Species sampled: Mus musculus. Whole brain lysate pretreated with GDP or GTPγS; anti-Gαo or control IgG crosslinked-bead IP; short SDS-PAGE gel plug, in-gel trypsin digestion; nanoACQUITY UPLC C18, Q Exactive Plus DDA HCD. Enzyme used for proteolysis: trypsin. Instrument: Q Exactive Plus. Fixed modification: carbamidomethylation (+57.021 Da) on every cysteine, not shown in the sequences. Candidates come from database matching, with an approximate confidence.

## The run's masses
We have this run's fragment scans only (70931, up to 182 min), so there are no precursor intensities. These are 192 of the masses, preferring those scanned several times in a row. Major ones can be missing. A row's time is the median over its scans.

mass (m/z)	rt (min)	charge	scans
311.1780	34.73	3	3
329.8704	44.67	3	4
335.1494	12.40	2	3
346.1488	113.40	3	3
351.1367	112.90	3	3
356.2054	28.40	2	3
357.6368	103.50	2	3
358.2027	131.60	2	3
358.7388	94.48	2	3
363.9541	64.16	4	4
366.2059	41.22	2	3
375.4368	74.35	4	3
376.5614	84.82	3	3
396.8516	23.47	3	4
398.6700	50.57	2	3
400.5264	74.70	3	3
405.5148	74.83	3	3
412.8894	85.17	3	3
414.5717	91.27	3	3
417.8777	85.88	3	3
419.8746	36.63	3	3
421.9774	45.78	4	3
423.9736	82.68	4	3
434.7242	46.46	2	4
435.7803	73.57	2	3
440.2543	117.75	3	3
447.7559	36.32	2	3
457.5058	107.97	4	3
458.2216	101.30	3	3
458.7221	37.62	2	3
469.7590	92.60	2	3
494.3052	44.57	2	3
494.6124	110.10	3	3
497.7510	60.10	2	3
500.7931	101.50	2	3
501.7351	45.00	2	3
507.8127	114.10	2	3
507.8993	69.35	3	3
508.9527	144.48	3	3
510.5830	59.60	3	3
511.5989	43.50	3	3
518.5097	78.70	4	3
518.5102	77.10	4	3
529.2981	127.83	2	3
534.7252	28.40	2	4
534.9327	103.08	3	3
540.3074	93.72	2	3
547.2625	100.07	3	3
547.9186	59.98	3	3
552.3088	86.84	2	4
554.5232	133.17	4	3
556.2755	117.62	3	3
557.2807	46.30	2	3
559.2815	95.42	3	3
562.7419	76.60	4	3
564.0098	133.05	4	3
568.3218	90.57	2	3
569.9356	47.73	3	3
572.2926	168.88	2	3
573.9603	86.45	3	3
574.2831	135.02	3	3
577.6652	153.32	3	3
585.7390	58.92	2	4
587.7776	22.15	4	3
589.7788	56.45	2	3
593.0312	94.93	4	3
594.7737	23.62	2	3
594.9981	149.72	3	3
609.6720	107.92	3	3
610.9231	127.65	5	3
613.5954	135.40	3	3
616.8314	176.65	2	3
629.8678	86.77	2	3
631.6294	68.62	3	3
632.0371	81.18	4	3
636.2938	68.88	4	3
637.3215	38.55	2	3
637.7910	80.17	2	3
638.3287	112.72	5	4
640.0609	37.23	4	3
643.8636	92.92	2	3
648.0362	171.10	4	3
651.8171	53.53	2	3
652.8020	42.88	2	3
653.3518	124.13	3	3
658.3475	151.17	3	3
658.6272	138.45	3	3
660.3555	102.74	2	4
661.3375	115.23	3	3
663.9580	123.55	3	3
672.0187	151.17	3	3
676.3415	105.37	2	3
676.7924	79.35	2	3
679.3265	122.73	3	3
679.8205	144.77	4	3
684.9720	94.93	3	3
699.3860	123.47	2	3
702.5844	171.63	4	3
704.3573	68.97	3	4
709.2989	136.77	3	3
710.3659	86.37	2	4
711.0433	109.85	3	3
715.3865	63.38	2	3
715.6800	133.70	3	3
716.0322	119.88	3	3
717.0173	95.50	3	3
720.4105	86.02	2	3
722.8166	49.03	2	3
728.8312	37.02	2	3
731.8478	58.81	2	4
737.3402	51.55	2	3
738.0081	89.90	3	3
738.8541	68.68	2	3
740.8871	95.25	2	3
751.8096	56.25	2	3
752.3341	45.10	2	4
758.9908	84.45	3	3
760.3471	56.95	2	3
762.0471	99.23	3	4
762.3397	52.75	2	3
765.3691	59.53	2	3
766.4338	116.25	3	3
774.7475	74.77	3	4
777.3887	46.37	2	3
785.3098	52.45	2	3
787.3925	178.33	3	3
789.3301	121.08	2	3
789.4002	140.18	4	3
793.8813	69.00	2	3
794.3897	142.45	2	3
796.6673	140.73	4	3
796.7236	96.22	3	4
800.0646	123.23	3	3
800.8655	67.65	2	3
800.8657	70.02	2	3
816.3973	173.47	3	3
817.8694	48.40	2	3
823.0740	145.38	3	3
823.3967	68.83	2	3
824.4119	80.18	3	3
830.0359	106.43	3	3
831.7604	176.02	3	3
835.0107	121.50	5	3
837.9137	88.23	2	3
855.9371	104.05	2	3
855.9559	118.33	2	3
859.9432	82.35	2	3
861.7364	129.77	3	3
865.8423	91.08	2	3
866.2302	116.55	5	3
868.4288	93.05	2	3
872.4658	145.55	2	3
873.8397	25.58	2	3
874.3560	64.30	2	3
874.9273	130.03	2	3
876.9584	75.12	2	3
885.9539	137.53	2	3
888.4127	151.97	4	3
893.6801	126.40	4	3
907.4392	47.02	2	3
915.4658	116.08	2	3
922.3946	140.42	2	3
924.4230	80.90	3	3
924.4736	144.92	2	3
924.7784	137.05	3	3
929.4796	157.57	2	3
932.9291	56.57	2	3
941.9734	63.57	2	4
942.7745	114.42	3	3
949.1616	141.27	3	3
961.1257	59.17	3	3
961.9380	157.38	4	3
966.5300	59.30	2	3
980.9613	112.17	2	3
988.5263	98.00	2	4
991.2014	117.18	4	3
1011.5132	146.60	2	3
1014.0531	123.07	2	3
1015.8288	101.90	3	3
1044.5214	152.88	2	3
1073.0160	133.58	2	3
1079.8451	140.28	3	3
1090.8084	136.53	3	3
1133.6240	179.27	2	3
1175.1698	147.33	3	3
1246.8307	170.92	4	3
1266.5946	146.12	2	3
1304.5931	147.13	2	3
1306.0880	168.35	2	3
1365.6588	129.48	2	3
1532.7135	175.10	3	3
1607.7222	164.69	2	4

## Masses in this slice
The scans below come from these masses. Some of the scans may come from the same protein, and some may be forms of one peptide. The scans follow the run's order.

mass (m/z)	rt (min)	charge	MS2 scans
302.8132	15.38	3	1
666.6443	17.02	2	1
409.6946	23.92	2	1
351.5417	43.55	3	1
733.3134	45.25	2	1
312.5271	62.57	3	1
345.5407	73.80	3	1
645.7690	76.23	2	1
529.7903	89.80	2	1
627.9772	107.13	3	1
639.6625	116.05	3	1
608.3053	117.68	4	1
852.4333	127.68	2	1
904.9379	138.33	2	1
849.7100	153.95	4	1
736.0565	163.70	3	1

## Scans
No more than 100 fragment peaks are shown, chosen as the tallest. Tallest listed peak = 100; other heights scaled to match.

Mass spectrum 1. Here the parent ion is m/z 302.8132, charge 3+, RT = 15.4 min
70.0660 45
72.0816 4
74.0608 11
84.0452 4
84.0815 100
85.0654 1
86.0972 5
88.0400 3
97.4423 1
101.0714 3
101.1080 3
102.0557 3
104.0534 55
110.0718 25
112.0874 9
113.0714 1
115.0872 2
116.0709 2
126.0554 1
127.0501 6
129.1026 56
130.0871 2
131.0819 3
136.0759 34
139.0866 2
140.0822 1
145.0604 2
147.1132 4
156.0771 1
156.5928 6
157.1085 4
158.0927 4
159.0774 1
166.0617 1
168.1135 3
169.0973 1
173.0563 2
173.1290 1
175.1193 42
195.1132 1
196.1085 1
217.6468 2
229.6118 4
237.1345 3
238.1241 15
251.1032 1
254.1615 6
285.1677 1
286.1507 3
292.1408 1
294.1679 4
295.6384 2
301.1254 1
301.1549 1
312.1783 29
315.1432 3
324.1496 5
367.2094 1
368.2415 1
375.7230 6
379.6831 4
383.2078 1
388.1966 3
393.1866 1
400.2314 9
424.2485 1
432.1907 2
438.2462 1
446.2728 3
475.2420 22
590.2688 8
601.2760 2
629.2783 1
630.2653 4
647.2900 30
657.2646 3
Interpretation: MKGDYHR, probability 0.99
Protein: 14-3-3 protein epsilon (Ywhae, P62259)
Ions assigned:
- y1, 175.1193
- y2, 312.1783
- y2 2+, 156.5928
- y3, 475.2420
- y3 2+, 238.1241
- y4, 590.2688
- y4 2+, 295.6384
- y5, 647.2900
- y5 2+, 324.1496
- y6 2+, 388.1966
- b4, 432.1907
- y1-H2O, 157.1085
- y1-NH3, 158.0927
- y2-H2O, 294.1679
- y3-NH3 2+, 229.6118
- y5-H2O, 629.2783
- y5-NH3, 630.2653
- y5-H2O 2+, 315.1432
- y6-NH3 2+, 379.6831
- int. GD-CO, 145.0604
- int. GD, 173.0563
- imm(K-NH3), 84.0815
- imm(D), 88.0400
- imm(K), 101.1080
- imm(M), 104.0534
- imm(H), 110.0718
- imm(R-NH3), 112.0874
- imm(Y), 136.0759

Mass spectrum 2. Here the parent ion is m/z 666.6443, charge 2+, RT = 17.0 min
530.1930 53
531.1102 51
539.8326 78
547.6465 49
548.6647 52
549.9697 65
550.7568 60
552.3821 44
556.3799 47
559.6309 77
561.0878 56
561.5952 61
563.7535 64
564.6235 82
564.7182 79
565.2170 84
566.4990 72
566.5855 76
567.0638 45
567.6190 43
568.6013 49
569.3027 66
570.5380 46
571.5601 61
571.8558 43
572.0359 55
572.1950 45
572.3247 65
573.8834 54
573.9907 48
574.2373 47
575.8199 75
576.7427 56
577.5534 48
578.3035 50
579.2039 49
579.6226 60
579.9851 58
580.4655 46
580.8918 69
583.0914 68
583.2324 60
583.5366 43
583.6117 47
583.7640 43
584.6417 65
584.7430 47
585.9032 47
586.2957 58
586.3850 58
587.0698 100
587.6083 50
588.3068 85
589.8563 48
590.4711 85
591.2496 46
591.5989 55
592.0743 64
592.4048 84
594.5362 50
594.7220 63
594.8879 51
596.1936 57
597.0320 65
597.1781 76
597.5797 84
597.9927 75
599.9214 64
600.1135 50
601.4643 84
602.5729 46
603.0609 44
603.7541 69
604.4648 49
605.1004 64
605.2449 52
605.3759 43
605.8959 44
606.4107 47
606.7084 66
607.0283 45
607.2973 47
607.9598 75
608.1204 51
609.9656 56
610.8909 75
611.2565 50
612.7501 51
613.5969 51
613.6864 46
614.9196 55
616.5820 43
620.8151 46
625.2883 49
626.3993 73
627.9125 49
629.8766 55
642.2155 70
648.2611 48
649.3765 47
Interpretation: unidentified

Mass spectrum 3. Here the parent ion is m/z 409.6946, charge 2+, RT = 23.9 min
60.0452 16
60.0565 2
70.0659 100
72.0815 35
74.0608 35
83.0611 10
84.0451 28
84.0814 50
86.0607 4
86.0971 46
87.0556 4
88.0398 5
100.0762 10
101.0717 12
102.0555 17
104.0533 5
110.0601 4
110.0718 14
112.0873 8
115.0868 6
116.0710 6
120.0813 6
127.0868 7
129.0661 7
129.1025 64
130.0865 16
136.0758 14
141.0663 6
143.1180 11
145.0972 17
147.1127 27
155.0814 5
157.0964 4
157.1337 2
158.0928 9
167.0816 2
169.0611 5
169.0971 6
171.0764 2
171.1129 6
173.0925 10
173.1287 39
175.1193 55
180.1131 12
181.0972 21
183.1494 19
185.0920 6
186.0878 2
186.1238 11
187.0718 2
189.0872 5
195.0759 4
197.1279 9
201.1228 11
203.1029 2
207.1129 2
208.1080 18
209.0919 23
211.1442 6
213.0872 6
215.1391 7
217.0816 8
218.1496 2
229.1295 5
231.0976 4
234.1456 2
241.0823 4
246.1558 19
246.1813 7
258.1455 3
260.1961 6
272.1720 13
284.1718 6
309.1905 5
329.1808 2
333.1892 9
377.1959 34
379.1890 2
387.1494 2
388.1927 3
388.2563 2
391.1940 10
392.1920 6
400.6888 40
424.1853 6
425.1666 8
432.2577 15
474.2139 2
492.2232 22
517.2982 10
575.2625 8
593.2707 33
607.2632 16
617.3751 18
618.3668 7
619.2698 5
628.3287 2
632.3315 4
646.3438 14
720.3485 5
Interpretation: QPTDMAR, probability 0.98
Protein: Calcium-dependent secretion activator 1 (Cadps, Q80TJ1) (or a close relative)
Ions assigned:
- y1, 175.1193
- y2, 246.1558
- y3, 377.1959
- y4, 492.2232
- y5, 593.2707
- y1-NH3, 158.0928
- y2-NH3, 229.1295
- y4-H2O, 474.2139
- y5-H2O, 575.2625
- b2-H2O, 208.1080
- b2-NH3, 209.0919
- b4-H2O, 424.1853
- b4-NH3, 425.1666
- a1, 101.0717
- precursor-H2O 2+, 400.6888
- imm(P), 70.0659
- imm(T), 74.0608
- imm(Q-NH3), 84.0451
- imm(D), 88.0398
- imm(M), 104.0533
- imm(R-NH3), 112.0873

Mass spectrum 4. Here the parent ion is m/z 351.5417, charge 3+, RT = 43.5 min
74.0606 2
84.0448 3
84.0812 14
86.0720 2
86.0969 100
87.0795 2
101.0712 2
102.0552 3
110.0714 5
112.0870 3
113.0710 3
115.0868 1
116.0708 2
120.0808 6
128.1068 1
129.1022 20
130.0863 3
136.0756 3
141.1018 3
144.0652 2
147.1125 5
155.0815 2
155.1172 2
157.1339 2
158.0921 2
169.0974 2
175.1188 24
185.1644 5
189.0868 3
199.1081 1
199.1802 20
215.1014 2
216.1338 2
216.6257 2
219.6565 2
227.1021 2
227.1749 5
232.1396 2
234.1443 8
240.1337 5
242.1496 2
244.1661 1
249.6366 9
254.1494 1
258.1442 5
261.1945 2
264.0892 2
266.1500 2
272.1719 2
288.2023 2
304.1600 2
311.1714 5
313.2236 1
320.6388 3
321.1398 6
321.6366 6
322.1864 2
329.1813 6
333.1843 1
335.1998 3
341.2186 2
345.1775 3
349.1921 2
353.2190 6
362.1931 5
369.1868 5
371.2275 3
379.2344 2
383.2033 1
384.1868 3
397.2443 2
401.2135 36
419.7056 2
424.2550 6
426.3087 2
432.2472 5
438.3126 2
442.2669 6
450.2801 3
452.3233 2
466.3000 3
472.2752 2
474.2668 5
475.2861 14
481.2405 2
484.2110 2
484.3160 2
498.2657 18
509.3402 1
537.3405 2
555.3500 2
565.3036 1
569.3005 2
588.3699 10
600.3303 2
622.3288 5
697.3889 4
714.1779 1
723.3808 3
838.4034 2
Interpretation: unassigned

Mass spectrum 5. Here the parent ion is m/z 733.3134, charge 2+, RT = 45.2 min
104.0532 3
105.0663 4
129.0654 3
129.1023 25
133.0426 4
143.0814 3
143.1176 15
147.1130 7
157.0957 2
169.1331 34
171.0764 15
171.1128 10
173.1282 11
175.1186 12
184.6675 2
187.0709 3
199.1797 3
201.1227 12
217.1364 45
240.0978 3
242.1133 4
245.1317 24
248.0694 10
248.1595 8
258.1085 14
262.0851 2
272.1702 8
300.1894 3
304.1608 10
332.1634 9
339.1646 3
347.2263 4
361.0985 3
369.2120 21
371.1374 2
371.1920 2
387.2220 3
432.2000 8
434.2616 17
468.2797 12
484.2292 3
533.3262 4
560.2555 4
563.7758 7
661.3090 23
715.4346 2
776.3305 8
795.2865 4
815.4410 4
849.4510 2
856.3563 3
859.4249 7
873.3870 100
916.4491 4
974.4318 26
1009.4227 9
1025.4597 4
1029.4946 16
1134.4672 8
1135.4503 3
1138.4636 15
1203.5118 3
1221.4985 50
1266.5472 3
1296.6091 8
Interpretation: IMSCTPDTQCPR, probability 0.99
Protein: (E3-independent) E2 ubiquitin-conjugating enzyme UBE2O (Ube2o, Q6ZPJ3)
Ions assigned:
- y1, 175.1186
- y2, 272.1702
- y3, 432.2000
- y4, 560.2555
- y5, 661.3090
- y6, 776.3305
- y7, 873.3870
- y8, 974.4318
- y9, 1134.4672
- y10, 1221.4985
- b2, 245.1317
- b3, 332.1634
- y7-NH3, 856.3563
- a2, 217.1364
- int. SC, 248.0694
- int. CT, 262.0851
- imm(M), 104.0532
- imm(C(cam)), 133.0426

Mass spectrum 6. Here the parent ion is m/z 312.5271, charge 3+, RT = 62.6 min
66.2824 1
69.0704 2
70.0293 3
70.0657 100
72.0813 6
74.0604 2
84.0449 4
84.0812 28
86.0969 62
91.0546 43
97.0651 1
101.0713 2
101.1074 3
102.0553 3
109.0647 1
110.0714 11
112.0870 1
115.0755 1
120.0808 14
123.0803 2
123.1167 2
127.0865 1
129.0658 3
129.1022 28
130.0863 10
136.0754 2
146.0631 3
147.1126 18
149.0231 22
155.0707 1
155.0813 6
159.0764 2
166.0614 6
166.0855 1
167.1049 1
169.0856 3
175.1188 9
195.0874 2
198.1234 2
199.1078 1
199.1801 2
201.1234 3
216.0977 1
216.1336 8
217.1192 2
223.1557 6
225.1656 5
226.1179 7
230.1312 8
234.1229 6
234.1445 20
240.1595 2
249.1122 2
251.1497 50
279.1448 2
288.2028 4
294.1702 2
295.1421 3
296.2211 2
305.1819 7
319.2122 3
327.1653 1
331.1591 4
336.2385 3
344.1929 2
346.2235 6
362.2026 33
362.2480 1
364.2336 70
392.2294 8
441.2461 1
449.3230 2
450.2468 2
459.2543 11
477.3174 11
Interpretation: LHLLPGASK, probability 0.99
Protein: Rabphilin-3A (Rph3a, P47708) (or a close relative)
Ions assigned:
- y1, 147.1126
- y1 2+, 74.0604
- y2, 234.1445
- y3, 305.1819
- y4, 362.2026
- y5, 459.2543
- y5 2+, 230.1312
- b2, 251.1497
- b3, 364.2336
- b4, 477.3174
- y1-H2O, 129.1022
- y1-NH3, 130.0863
- y2-H2O, 216.1336
- y2-NH3, 217.1192
- y2-NH3 2+, 109.0647
- y4-H2O, 344.1929
- y5-H2O, 441.2461
- b3-H2O, 346.2235
- a2, 223.1557
- a3, 336.2385
- a4, 449.3230
- int. GA-CO, 101.0713
- int. PG-CO, 127.0865
- int. GA, 129.0658
- int. PG, 155.0813
- int. AS, 159.0764
- int. GAS, 216.0977
- int. PGA, 226.1179
- imm(P), 70.0657
- imm(K-NH3), 84.0812
- imm(L/I), 86.0969
- imm(K), 101.1074
- imm(H), 110.0714

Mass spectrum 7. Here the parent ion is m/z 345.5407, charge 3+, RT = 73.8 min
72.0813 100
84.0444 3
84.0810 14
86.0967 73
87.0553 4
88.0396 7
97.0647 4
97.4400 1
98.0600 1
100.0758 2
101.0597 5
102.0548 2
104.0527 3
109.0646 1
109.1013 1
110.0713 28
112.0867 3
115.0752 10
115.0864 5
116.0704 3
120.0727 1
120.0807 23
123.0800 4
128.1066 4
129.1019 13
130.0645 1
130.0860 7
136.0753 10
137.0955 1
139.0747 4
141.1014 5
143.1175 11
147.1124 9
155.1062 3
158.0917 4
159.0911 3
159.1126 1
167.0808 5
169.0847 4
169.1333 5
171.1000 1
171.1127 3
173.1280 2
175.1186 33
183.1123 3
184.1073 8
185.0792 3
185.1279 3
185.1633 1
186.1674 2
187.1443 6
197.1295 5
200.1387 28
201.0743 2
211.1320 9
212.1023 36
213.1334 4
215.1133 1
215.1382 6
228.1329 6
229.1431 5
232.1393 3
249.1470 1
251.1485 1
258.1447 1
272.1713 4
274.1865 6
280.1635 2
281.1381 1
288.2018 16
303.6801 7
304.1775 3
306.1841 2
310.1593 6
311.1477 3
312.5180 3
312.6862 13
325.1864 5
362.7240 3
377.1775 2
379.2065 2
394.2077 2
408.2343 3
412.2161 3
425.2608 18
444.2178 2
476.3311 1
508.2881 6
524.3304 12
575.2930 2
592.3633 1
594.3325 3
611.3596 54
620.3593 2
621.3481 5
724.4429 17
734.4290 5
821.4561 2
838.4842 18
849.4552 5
Interpretation: VPNISVHLR, probability 0.99
Protein: Trafficking protein particle complex subunit 11 (Trappc11, B2RXC1)
Ions assigned:
- y1, 175.1186
- y2, 288.2018
- y3, 425.2608
- y3 2+, 213.1334
- y4, 524.3304
- y5, 611.3596
- y5 2+, 306.1841
- y6, 724.4429
- y6 2+, 362.7240
- y7, 838.4842
- y8 3+, 312.5180
- b2, 197.1295
- y1-NH3, 158.0917
- y3-NH3, 408.2343
- y5-NH3, 594.3325
- y7-NH3, 821.4561
- a2, 169.1333
- int. PN-CO, 184.1073
- int. NI-CO, 200.1387
- int. PN, 212.1023
- int. NI, 228.1329
- int. HL, 251.1485
- int. PNI, 325.1864
- int. PNIS, 412.2161
- imm(V), 72.0813
- imm(L/I), 86.0967
- imm(N), 87.0553
- imm(H), 110.0713
- imm(R-NH3), 112.0867

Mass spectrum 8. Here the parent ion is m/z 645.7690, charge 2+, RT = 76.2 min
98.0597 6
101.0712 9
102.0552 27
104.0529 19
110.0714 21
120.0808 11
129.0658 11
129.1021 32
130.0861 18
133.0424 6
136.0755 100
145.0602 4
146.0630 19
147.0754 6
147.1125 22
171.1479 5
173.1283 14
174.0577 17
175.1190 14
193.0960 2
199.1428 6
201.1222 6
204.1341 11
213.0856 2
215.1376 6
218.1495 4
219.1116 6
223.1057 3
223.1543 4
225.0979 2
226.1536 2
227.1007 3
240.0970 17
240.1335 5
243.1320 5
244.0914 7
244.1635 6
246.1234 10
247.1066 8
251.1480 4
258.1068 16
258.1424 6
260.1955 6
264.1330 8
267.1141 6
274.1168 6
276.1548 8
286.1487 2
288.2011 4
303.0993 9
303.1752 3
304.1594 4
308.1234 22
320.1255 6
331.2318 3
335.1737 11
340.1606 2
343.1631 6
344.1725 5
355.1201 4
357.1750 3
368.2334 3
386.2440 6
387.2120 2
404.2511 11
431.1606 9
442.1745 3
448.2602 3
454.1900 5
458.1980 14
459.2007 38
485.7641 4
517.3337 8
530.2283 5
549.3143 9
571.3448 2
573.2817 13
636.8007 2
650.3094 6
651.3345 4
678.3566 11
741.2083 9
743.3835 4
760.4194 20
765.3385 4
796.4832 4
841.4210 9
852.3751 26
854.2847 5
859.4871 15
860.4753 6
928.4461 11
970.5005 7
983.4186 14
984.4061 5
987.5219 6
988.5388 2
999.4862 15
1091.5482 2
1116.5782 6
Interpretation: SGYMSDSDLMGK, probability 0.99
Protein: Neuron navigator 1 (Nav1, Q8CH77)
Ions assigned:
- y1, 147.1125
- y2, 204.1341
- y3, 335.1737
- y4, 448.2602
- y6, 650.3094
- y7, 765.3385
- y8, 852.3751
- y9, 983.4186
- b2, 145.0602
- b3, 308.1234
- y1-H2O, 129.1021
- y1-NH3, 130.0861
- imm(M), 104.0529
- imm(Y), 136.0755

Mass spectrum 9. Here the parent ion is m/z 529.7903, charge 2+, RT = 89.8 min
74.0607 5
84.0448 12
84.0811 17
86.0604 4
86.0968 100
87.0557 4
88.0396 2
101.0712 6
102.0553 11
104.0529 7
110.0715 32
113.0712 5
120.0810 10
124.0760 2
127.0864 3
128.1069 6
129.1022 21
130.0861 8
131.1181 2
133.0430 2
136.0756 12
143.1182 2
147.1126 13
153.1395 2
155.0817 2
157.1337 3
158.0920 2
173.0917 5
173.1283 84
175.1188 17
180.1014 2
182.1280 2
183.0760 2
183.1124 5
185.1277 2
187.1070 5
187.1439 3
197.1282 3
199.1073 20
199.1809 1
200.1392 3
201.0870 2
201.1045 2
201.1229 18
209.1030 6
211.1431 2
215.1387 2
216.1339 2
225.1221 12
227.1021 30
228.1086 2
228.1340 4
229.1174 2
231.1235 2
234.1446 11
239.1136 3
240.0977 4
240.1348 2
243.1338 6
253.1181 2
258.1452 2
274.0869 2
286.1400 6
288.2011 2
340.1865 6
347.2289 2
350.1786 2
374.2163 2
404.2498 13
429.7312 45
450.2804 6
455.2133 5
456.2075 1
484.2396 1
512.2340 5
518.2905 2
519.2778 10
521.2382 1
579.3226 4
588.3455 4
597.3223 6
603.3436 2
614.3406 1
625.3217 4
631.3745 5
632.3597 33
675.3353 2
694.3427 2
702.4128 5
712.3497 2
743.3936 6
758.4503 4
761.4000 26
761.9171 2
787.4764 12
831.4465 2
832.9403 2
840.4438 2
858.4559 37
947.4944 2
Interpretation: SLPEIDGLSK, probability 0.99
Protein: Calcium-dependent secretion activator 1 (Cadps, Q80TJ1) (or a close relative)
Ions assigned:
- y1, 147.1126
- y2, 234.1446
- y3, 347.2289
- y4, 404.2498
- y5, 519.2778
- y6, 632.3597
- y7, 761.4000
- y8, 858.4559
- y8 2+, 429.7312
- b2, 201.1229
- b7, 712.3497
- y1-H2O, 129.1022
- y1-NH3, 130.0861
- y2-H2O, 216.1339
- y7-H2O, 743.3936
- y8-H2O, 840.4438
- b2-H2O, 183.1124
- b7-H2O, 694.3427
- a2, 173.1283
- int. PE-CO, 199.1073
- int. LP, 211.1431
- int. EI-CO, 215.1387
- int. EI-H2O, 225.1221
- int. PE, 227.1021
- int. ID, 229.1174
- int. GLS-H2O, 240.1348
- int. EI, 243.1338
- int. GLS, 258.1452
- int. IDG, 286.1400
- int. LPE, 340.1865
- int. PEID, 455.2133
- int. PEIDG, 512.2340
- int. PEIDGL, 625.3217
- imm(E-H2O), 84.0448
- imm(K-NH3), 84.0811
- imm(L/I), 86.0968
- imm(D), 88.0396
- imm(E), 102.0553

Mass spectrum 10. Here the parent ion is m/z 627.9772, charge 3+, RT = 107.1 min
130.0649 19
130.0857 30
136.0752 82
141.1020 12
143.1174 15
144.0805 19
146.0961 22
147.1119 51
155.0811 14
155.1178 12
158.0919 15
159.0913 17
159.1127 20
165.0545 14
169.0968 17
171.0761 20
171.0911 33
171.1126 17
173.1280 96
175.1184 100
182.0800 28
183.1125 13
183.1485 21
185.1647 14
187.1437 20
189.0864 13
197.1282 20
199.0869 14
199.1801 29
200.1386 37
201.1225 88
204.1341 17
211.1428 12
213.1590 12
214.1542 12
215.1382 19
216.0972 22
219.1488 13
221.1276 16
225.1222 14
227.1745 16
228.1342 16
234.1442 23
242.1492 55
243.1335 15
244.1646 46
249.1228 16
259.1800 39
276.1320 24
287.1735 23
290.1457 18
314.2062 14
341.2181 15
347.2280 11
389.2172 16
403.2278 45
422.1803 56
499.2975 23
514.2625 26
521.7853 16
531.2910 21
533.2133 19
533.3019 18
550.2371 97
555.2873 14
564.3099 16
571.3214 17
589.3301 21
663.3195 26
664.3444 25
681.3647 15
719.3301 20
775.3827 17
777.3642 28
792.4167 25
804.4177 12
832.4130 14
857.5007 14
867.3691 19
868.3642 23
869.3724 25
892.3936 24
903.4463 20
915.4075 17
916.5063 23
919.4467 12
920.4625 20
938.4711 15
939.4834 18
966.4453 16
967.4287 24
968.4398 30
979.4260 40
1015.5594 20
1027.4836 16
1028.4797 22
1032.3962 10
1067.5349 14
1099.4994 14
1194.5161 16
Interpretation: TVLQFVSQSDNIQSCR, probability 0.99
Protein: RIKEN cDNA D430041D05 gene (D430041D05Rik, A0A2R8VKG2)
Ions assigned:
- y1, 175.1184
- y3, 422.1803
- y4, 550.2371
- y5, 663.3195
- y6, 777.3642
- y7, 892.3936
- y8, 979.4260
- y10, 1194.5161
- b2, 201.1225
- b3, 314.2062
- b5, 589.3301
- y1-NH3, 158.0919
- y4-NH3, 533.2133
- b2-H2O, 183.1125
- b5-H2O, 571.3214
- a2, 173.1280
- int. VLQ, 341.2181
- int. LQF, 389.2172

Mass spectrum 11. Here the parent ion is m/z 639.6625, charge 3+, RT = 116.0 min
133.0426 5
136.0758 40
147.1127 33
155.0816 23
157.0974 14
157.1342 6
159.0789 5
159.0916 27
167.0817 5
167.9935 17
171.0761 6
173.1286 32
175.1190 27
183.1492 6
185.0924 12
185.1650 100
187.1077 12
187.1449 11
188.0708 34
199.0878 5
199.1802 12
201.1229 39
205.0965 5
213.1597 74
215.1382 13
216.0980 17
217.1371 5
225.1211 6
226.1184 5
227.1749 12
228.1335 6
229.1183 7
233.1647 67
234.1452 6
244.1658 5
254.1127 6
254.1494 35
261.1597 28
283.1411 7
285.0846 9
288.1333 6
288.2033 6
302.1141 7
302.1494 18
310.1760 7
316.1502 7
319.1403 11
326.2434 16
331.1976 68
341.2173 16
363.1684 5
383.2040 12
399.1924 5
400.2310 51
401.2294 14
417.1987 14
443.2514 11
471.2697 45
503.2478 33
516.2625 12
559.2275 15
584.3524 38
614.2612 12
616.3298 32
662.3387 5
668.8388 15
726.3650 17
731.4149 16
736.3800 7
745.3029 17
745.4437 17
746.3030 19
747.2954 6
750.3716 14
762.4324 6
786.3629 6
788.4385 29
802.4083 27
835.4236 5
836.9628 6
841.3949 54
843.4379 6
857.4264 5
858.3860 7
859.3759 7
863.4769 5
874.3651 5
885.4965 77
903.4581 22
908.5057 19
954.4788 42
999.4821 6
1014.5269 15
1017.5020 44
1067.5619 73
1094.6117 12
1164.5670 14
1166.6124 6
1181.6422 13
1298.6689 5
Interpretation: TSLDVSNSVEPGFLAPGAR, probability 0.99
Protein: Neuron navigator 1 (Nav1, Q8CH77)
Ions assigned:
- y1, 175.1190
- y4, 400.2310
- y5, 471.2697
- y6, 584.3524
- y7, 731.4149
- y8, 788.4385
- y9, 885.4965
- y9 2+, 443.2514
- y10, 1014.5269
- b4, 417.1987
- b5, 516.2625
- y4-NH3, 383.2040
- b2-H2O, 171.0761
- b4-H2O, 399.1924
- b8-H2O, 786.3629
- int. APG, 226.1184
- int. PGF, 302.1494
- int. SLD, 316.1502
Likely also present: IVLLDSSLEYK, charge 2, m/z 640.36; its peaks: y1 147.1127, b2 213.1597, y2 310.1760, b3 326.2434, y6 726.3650, y7 841.3949, y8 954.4788, y9 1067.5619

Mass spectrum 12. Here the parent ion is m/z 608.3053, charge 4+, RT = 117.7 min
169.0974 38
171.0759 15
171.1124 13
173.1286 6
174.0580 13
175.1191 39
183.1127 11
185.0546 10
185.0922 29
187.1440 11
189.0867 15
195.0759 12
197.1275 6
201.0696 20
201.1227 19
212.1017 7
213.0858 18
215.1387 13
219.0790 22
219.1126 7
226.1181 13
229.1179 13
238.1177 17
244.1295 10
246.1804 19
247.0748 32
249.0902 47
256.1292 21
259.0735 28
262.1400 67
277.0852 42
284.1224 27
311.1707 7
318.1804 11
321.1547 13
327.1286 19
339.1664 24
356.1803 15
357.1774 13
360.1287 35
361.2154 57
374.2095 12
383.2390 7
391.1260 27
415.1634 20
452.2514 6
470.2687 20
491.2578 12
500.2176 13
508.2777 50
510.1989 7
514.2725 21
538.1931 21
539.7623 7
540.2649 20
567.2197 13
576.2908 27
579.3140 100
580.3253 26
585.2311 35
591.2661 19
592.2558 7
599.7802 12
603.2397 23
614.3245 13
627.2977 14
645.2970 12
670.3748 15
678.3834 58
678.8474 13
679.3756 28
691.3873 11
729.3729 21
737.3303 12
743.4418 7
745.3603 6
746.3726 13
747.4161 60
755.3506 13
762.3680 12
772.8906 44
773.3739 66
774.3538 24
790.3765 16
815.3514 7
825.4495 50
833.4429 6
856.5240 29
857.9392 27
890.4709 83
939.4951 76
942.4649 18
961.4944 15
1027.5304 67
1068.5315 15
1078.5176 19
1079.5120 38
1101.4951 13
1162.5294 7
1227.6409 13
Interpretation: MDPASTLGLSTESIHGYSLSHVK, probability 0.99
Protein: Neuron navigator 1 (Nav1, Q8CH77)
Ions assigned:
- y2, 246.1804
- y3, 383.2390
- y4, 470.2687
- y7, 833.4429
- y8, 890.4709
- y9, 1027.5304
- y9 2+, 514.2725
- y11, 1227.6409
- y11 2+, 614.3245
- y12 2+, 678.8474
- y13 2+, 729.3729
- y14 2+, 772.8906
- y16 2+, 857.9392
- b2, 247.0748
- b4, 415.1634
- b6, 603.2397
- b6-H2O, 585.2311
- b8-H2O, 755.3506
- b16-H2O 2+, 790.3765
- a2, 219.0790
- int. PAS-H2O, 238.1177
- int. PAS, 256.1292
- int. DPA, 284.1224
- int. PAST, 357.1774

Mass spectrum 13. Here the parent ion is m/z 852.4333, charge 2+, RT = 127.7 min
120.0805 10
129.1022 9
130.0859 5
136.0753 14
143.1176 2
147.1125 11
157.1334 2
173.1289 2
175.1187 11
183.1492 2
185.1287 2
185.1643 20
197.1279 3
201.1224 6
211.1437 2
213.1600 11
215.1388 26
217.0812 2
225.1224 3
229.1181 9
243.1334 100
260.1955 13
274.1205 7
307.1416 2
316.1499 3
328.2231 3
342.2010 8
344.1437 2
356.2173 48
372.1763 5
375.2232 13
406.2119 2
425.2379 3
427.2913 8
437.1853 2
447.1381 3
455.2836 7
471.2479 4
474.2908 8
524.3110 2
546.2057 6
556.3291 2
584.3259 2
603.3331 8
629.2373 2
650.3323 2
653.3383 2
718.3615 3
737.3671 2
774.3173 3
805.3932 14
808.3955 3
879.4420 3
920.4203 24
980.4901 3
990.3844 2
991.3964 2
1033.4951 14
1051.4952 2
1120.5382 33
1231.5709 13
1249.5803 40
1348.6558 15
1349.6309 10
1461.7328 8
Interpretation: LELVESLDSDEVDLK, probability 0.99
Protein: Neuron navigator 1 (Nav1, Q8CH77)
Ions assigned:
- y1, 147.1125
- y2, 260.1955
- y3, 375.2232
- y4, 474.2908
- y5, 603.3331
- y6, 718.3615
- y7, 805.3932
- y8, 920.4203
- y9, 1033.4951
- y10, 1120.5382
- y11, 1249.5803
- y12, 1348.6558
- y13, 1461.7328
- b2, 243.1334
- b3, 356.2173
- b4, 455.2836
- b5, 584.3259
- y1-H2O, 129.1022
- y1-NH3, 130.0859
- y11-H2O, 1231.5709
- b2-H2O, 225.1224
- a2, 215.1388
- a3, 328.2231
- a4, 427.2913
- a5, 556.3291
- int. SL-CO, 173.1289
- int. LV-CO, 185.1643
- int. SL, 201.1224
- int. LV, 213.1600
- int. ES, 217.0812
- int. VE, 229.1181
- int. VES, 316.1499
- int. ELV, 342.2010
- int. DEV, 344.1437
- int. DSDE, 447.1381

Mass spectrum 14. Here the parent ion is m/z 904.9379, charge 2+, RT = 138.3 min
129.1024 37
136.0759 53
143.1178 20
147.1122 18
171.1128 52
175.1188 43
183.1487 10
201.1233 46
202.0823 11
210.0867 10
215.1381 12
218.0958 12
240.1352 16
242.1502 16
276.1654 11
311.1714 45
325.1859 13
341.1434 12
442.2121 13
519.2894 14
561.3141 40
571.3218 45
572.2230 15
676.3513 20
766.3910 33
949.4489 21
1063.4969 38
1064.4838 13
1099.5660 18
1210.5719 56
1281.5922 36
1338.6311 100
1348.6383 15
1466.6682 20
Interpretation: AVATQGAFNSWDWVTR, probability 0.99
Protein: Contactin-associated protein 1 (Cntnap1, O54991)
Ions assigned:
- y1, 175.1188
- y2, 276.1654
- y4, 561.3141
- y5, 676.3513
- y7, 949.4489
- y8, 1063.4969
- y9, 1210.5719
- y10, 1281.5922
- y11, 1338.6311
- y12, 1466.6682
- b2, 171.1128
- b3, 242.1502
- b4-H2O, 325.1859
- a2, 143.1178
- int. VT, 201.1233
- int. NS, 202.0823

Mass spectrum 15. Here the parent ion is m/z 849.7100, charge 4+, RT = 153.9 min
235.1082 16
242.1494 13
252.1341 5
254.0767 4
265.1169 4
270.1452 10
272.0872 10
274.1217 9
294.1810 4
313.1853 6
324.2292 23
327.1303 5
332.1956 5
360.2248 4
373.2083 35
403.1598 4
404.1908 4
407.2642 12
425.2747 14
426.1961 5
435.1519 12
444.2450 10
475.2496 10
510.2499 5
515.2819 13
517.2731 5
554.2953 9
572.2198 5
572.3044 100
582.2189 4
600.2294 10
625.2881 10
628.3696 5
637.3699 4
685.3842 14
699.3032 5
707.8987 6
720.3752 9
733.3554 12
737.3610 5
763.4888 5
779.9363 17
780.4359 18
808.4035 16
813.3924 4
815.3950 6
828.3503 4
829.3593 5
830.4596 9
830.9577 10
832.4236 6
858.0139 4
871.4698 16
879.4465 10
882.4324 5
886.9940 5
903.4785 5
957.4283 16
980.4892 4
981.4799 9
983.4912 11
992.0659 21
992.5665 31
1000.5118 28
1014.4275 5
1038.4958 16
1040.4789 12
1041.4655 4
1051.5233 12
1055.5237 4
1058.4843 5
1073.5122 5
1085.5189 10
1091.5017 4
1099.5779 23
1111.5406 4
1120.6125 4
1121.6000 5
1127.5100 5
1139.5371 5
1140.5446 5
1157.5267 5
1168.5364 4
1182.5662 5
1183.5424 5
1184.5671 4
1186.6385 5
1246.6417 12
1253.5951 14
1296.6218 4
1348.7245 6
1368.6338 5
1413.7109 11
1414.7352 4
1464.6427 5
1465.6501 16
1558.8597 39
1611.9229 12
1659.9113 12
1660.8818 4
Interpretation: GAKPPSVEDGFQTVPLITPLEVNHLQLAAPEK, probability 0.90
Protein: Neuronal vesicle trafficking-associated protein 2 (Nsg2, P47759)
Ions assigned:
- y3, 373.2083
- y4, 444.2450
- y5, 515.2819
- y6, 628.3696
- y10, 1120.6125
- y12, 1348.7245
- y14, 1558.8597
- y14 2+, 779.9363
- y15, 1659.9113
- y15 2+, 830.4596
- y16 2+, 886.9940
- y18 2+, 992.0659
- b7, 637.3699
- b11, 1085.5189
- b14, 1413.7109
- y31-H2O 2+, 1660.8818
- b13-H2O, 1296.6218
- b23-H2O 2+, 1186.6385
- int. QLA, 313.1853
- int. PLI, 324.2292
- int. PLIT, 425.2747
- int. PPSVED, 625.2881
- y14 2+ isotope, 780.4359
- y15 2+ isotope, 830.9577
- y18 2+ isotope, 992.5665

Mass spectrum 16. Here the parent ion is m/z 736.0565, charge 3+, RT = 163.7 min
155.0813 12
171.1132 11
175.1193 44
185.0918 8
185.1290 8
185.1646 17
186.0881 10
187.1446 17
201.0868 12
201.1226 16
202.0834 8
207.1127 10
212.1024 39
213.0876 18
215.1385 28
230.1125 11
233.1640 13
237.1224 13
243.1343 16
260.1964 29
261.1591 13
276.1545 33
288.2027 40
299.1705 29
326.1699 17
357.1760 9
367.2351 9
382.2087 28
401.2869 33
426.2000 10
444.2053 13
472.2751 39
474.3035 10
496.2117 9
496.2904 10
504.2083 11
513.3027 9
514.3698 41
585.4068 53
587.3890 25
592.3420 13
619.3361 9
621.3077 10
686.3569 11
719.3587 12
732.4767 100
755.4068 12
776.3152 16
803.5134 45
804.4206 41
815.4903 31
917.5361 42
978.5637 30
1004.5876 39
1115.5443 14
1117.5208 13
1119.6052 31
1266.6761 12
Interpretation: GIQTLADPGSFDSNAFALLLR, probability 0.99
Protein: COMM domain-containing protein 3 (Commd3, Q63829)
Ions assigned:
- y1, 175.1193
- y2, 288.2027
- y3, 401.2869
- y4, 514.3698
- y5, 585.4068
- y6, 732.4767
- y7, 803.5134
- y9, 1004.5876
- y10, 1119.6052
- y11, 1266.6761
- b2, 171.1132
- b3, 299.1705
- b5, 513.3027
- b4-H2O, 382.2087
- int. PG, 155.0813
- int. DP-CO, 185.0918
- int. LA, 185.1290
- int. NA, 186.0881
- int. TL-CO, 187.1446
- int. SN, 202.0834
- int. QT-H2O, 212.1024
- int. DP, 213.0876
- int. TL, 215.1385
- int. QT, 230.1125
- int. PGSFD, 504.2083

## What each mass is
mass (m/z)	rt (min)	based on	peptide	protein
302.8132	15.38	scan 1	MKGDYHR	Ywhae
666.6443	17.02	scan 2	unknown	-
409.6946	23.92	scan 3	QPTDMAR	Cadps (or a close relative)
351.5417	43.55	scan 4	unknown	-
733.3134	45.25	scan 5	IMSCTPDTQCPR	Ube2o
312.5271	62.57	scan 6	LHLLPGASK	Rph3a (or a close relative)
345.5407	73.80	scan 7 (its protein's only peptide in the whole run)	VPNISVHLR	Trappc11 (rests on one peptide)
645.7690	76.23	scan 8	SGYMSDSDLMGK	Nav1
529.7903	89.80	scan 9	SLPEIDGLSK	Cadps (or a close relative)
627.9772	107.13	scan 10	TVLQFVSQSDNIQSCR	RIKEN cDNA D430041D05 gene (A0A2R8VKG2)
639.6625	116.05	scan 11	TSLDVSNSVEPGFLAPGAR	Nav1
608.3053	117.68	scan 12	MDPASTLGLSTESIHGYSLSHVK	Nav1
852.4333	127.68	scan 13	LELVESLDSDEVDLK	Nav1
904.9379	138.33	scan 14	AVATQGAFNSWDWVTR	Cntnap1
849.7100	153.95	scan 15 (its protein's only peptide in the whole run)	GAKPPSVEDGFQTVPLITPLEVNHLQLAAPEK	Nsg2 (rests on one peptide)
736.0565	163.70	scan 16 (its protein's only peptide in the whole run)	GIQTLADPGSFDSNAFALLLR	Commd3 (rests on one peptide)

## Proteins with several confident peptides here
- Scans 3 and 9: 2 peptides of Calcium-dependent secretion activator 1 (Cadps, Q80TJ1). These scans cover residues 135-141 and 219-228 of its 1355 residues. Each could also come from a close relative.
- Scans 8, 11, 12 and 13: 4 peptides of Neuron navigator 1 (Nav1, Q8CH77). These scans cover residues 375-401, 650-668 and 1471-1493 of its 1875 residues.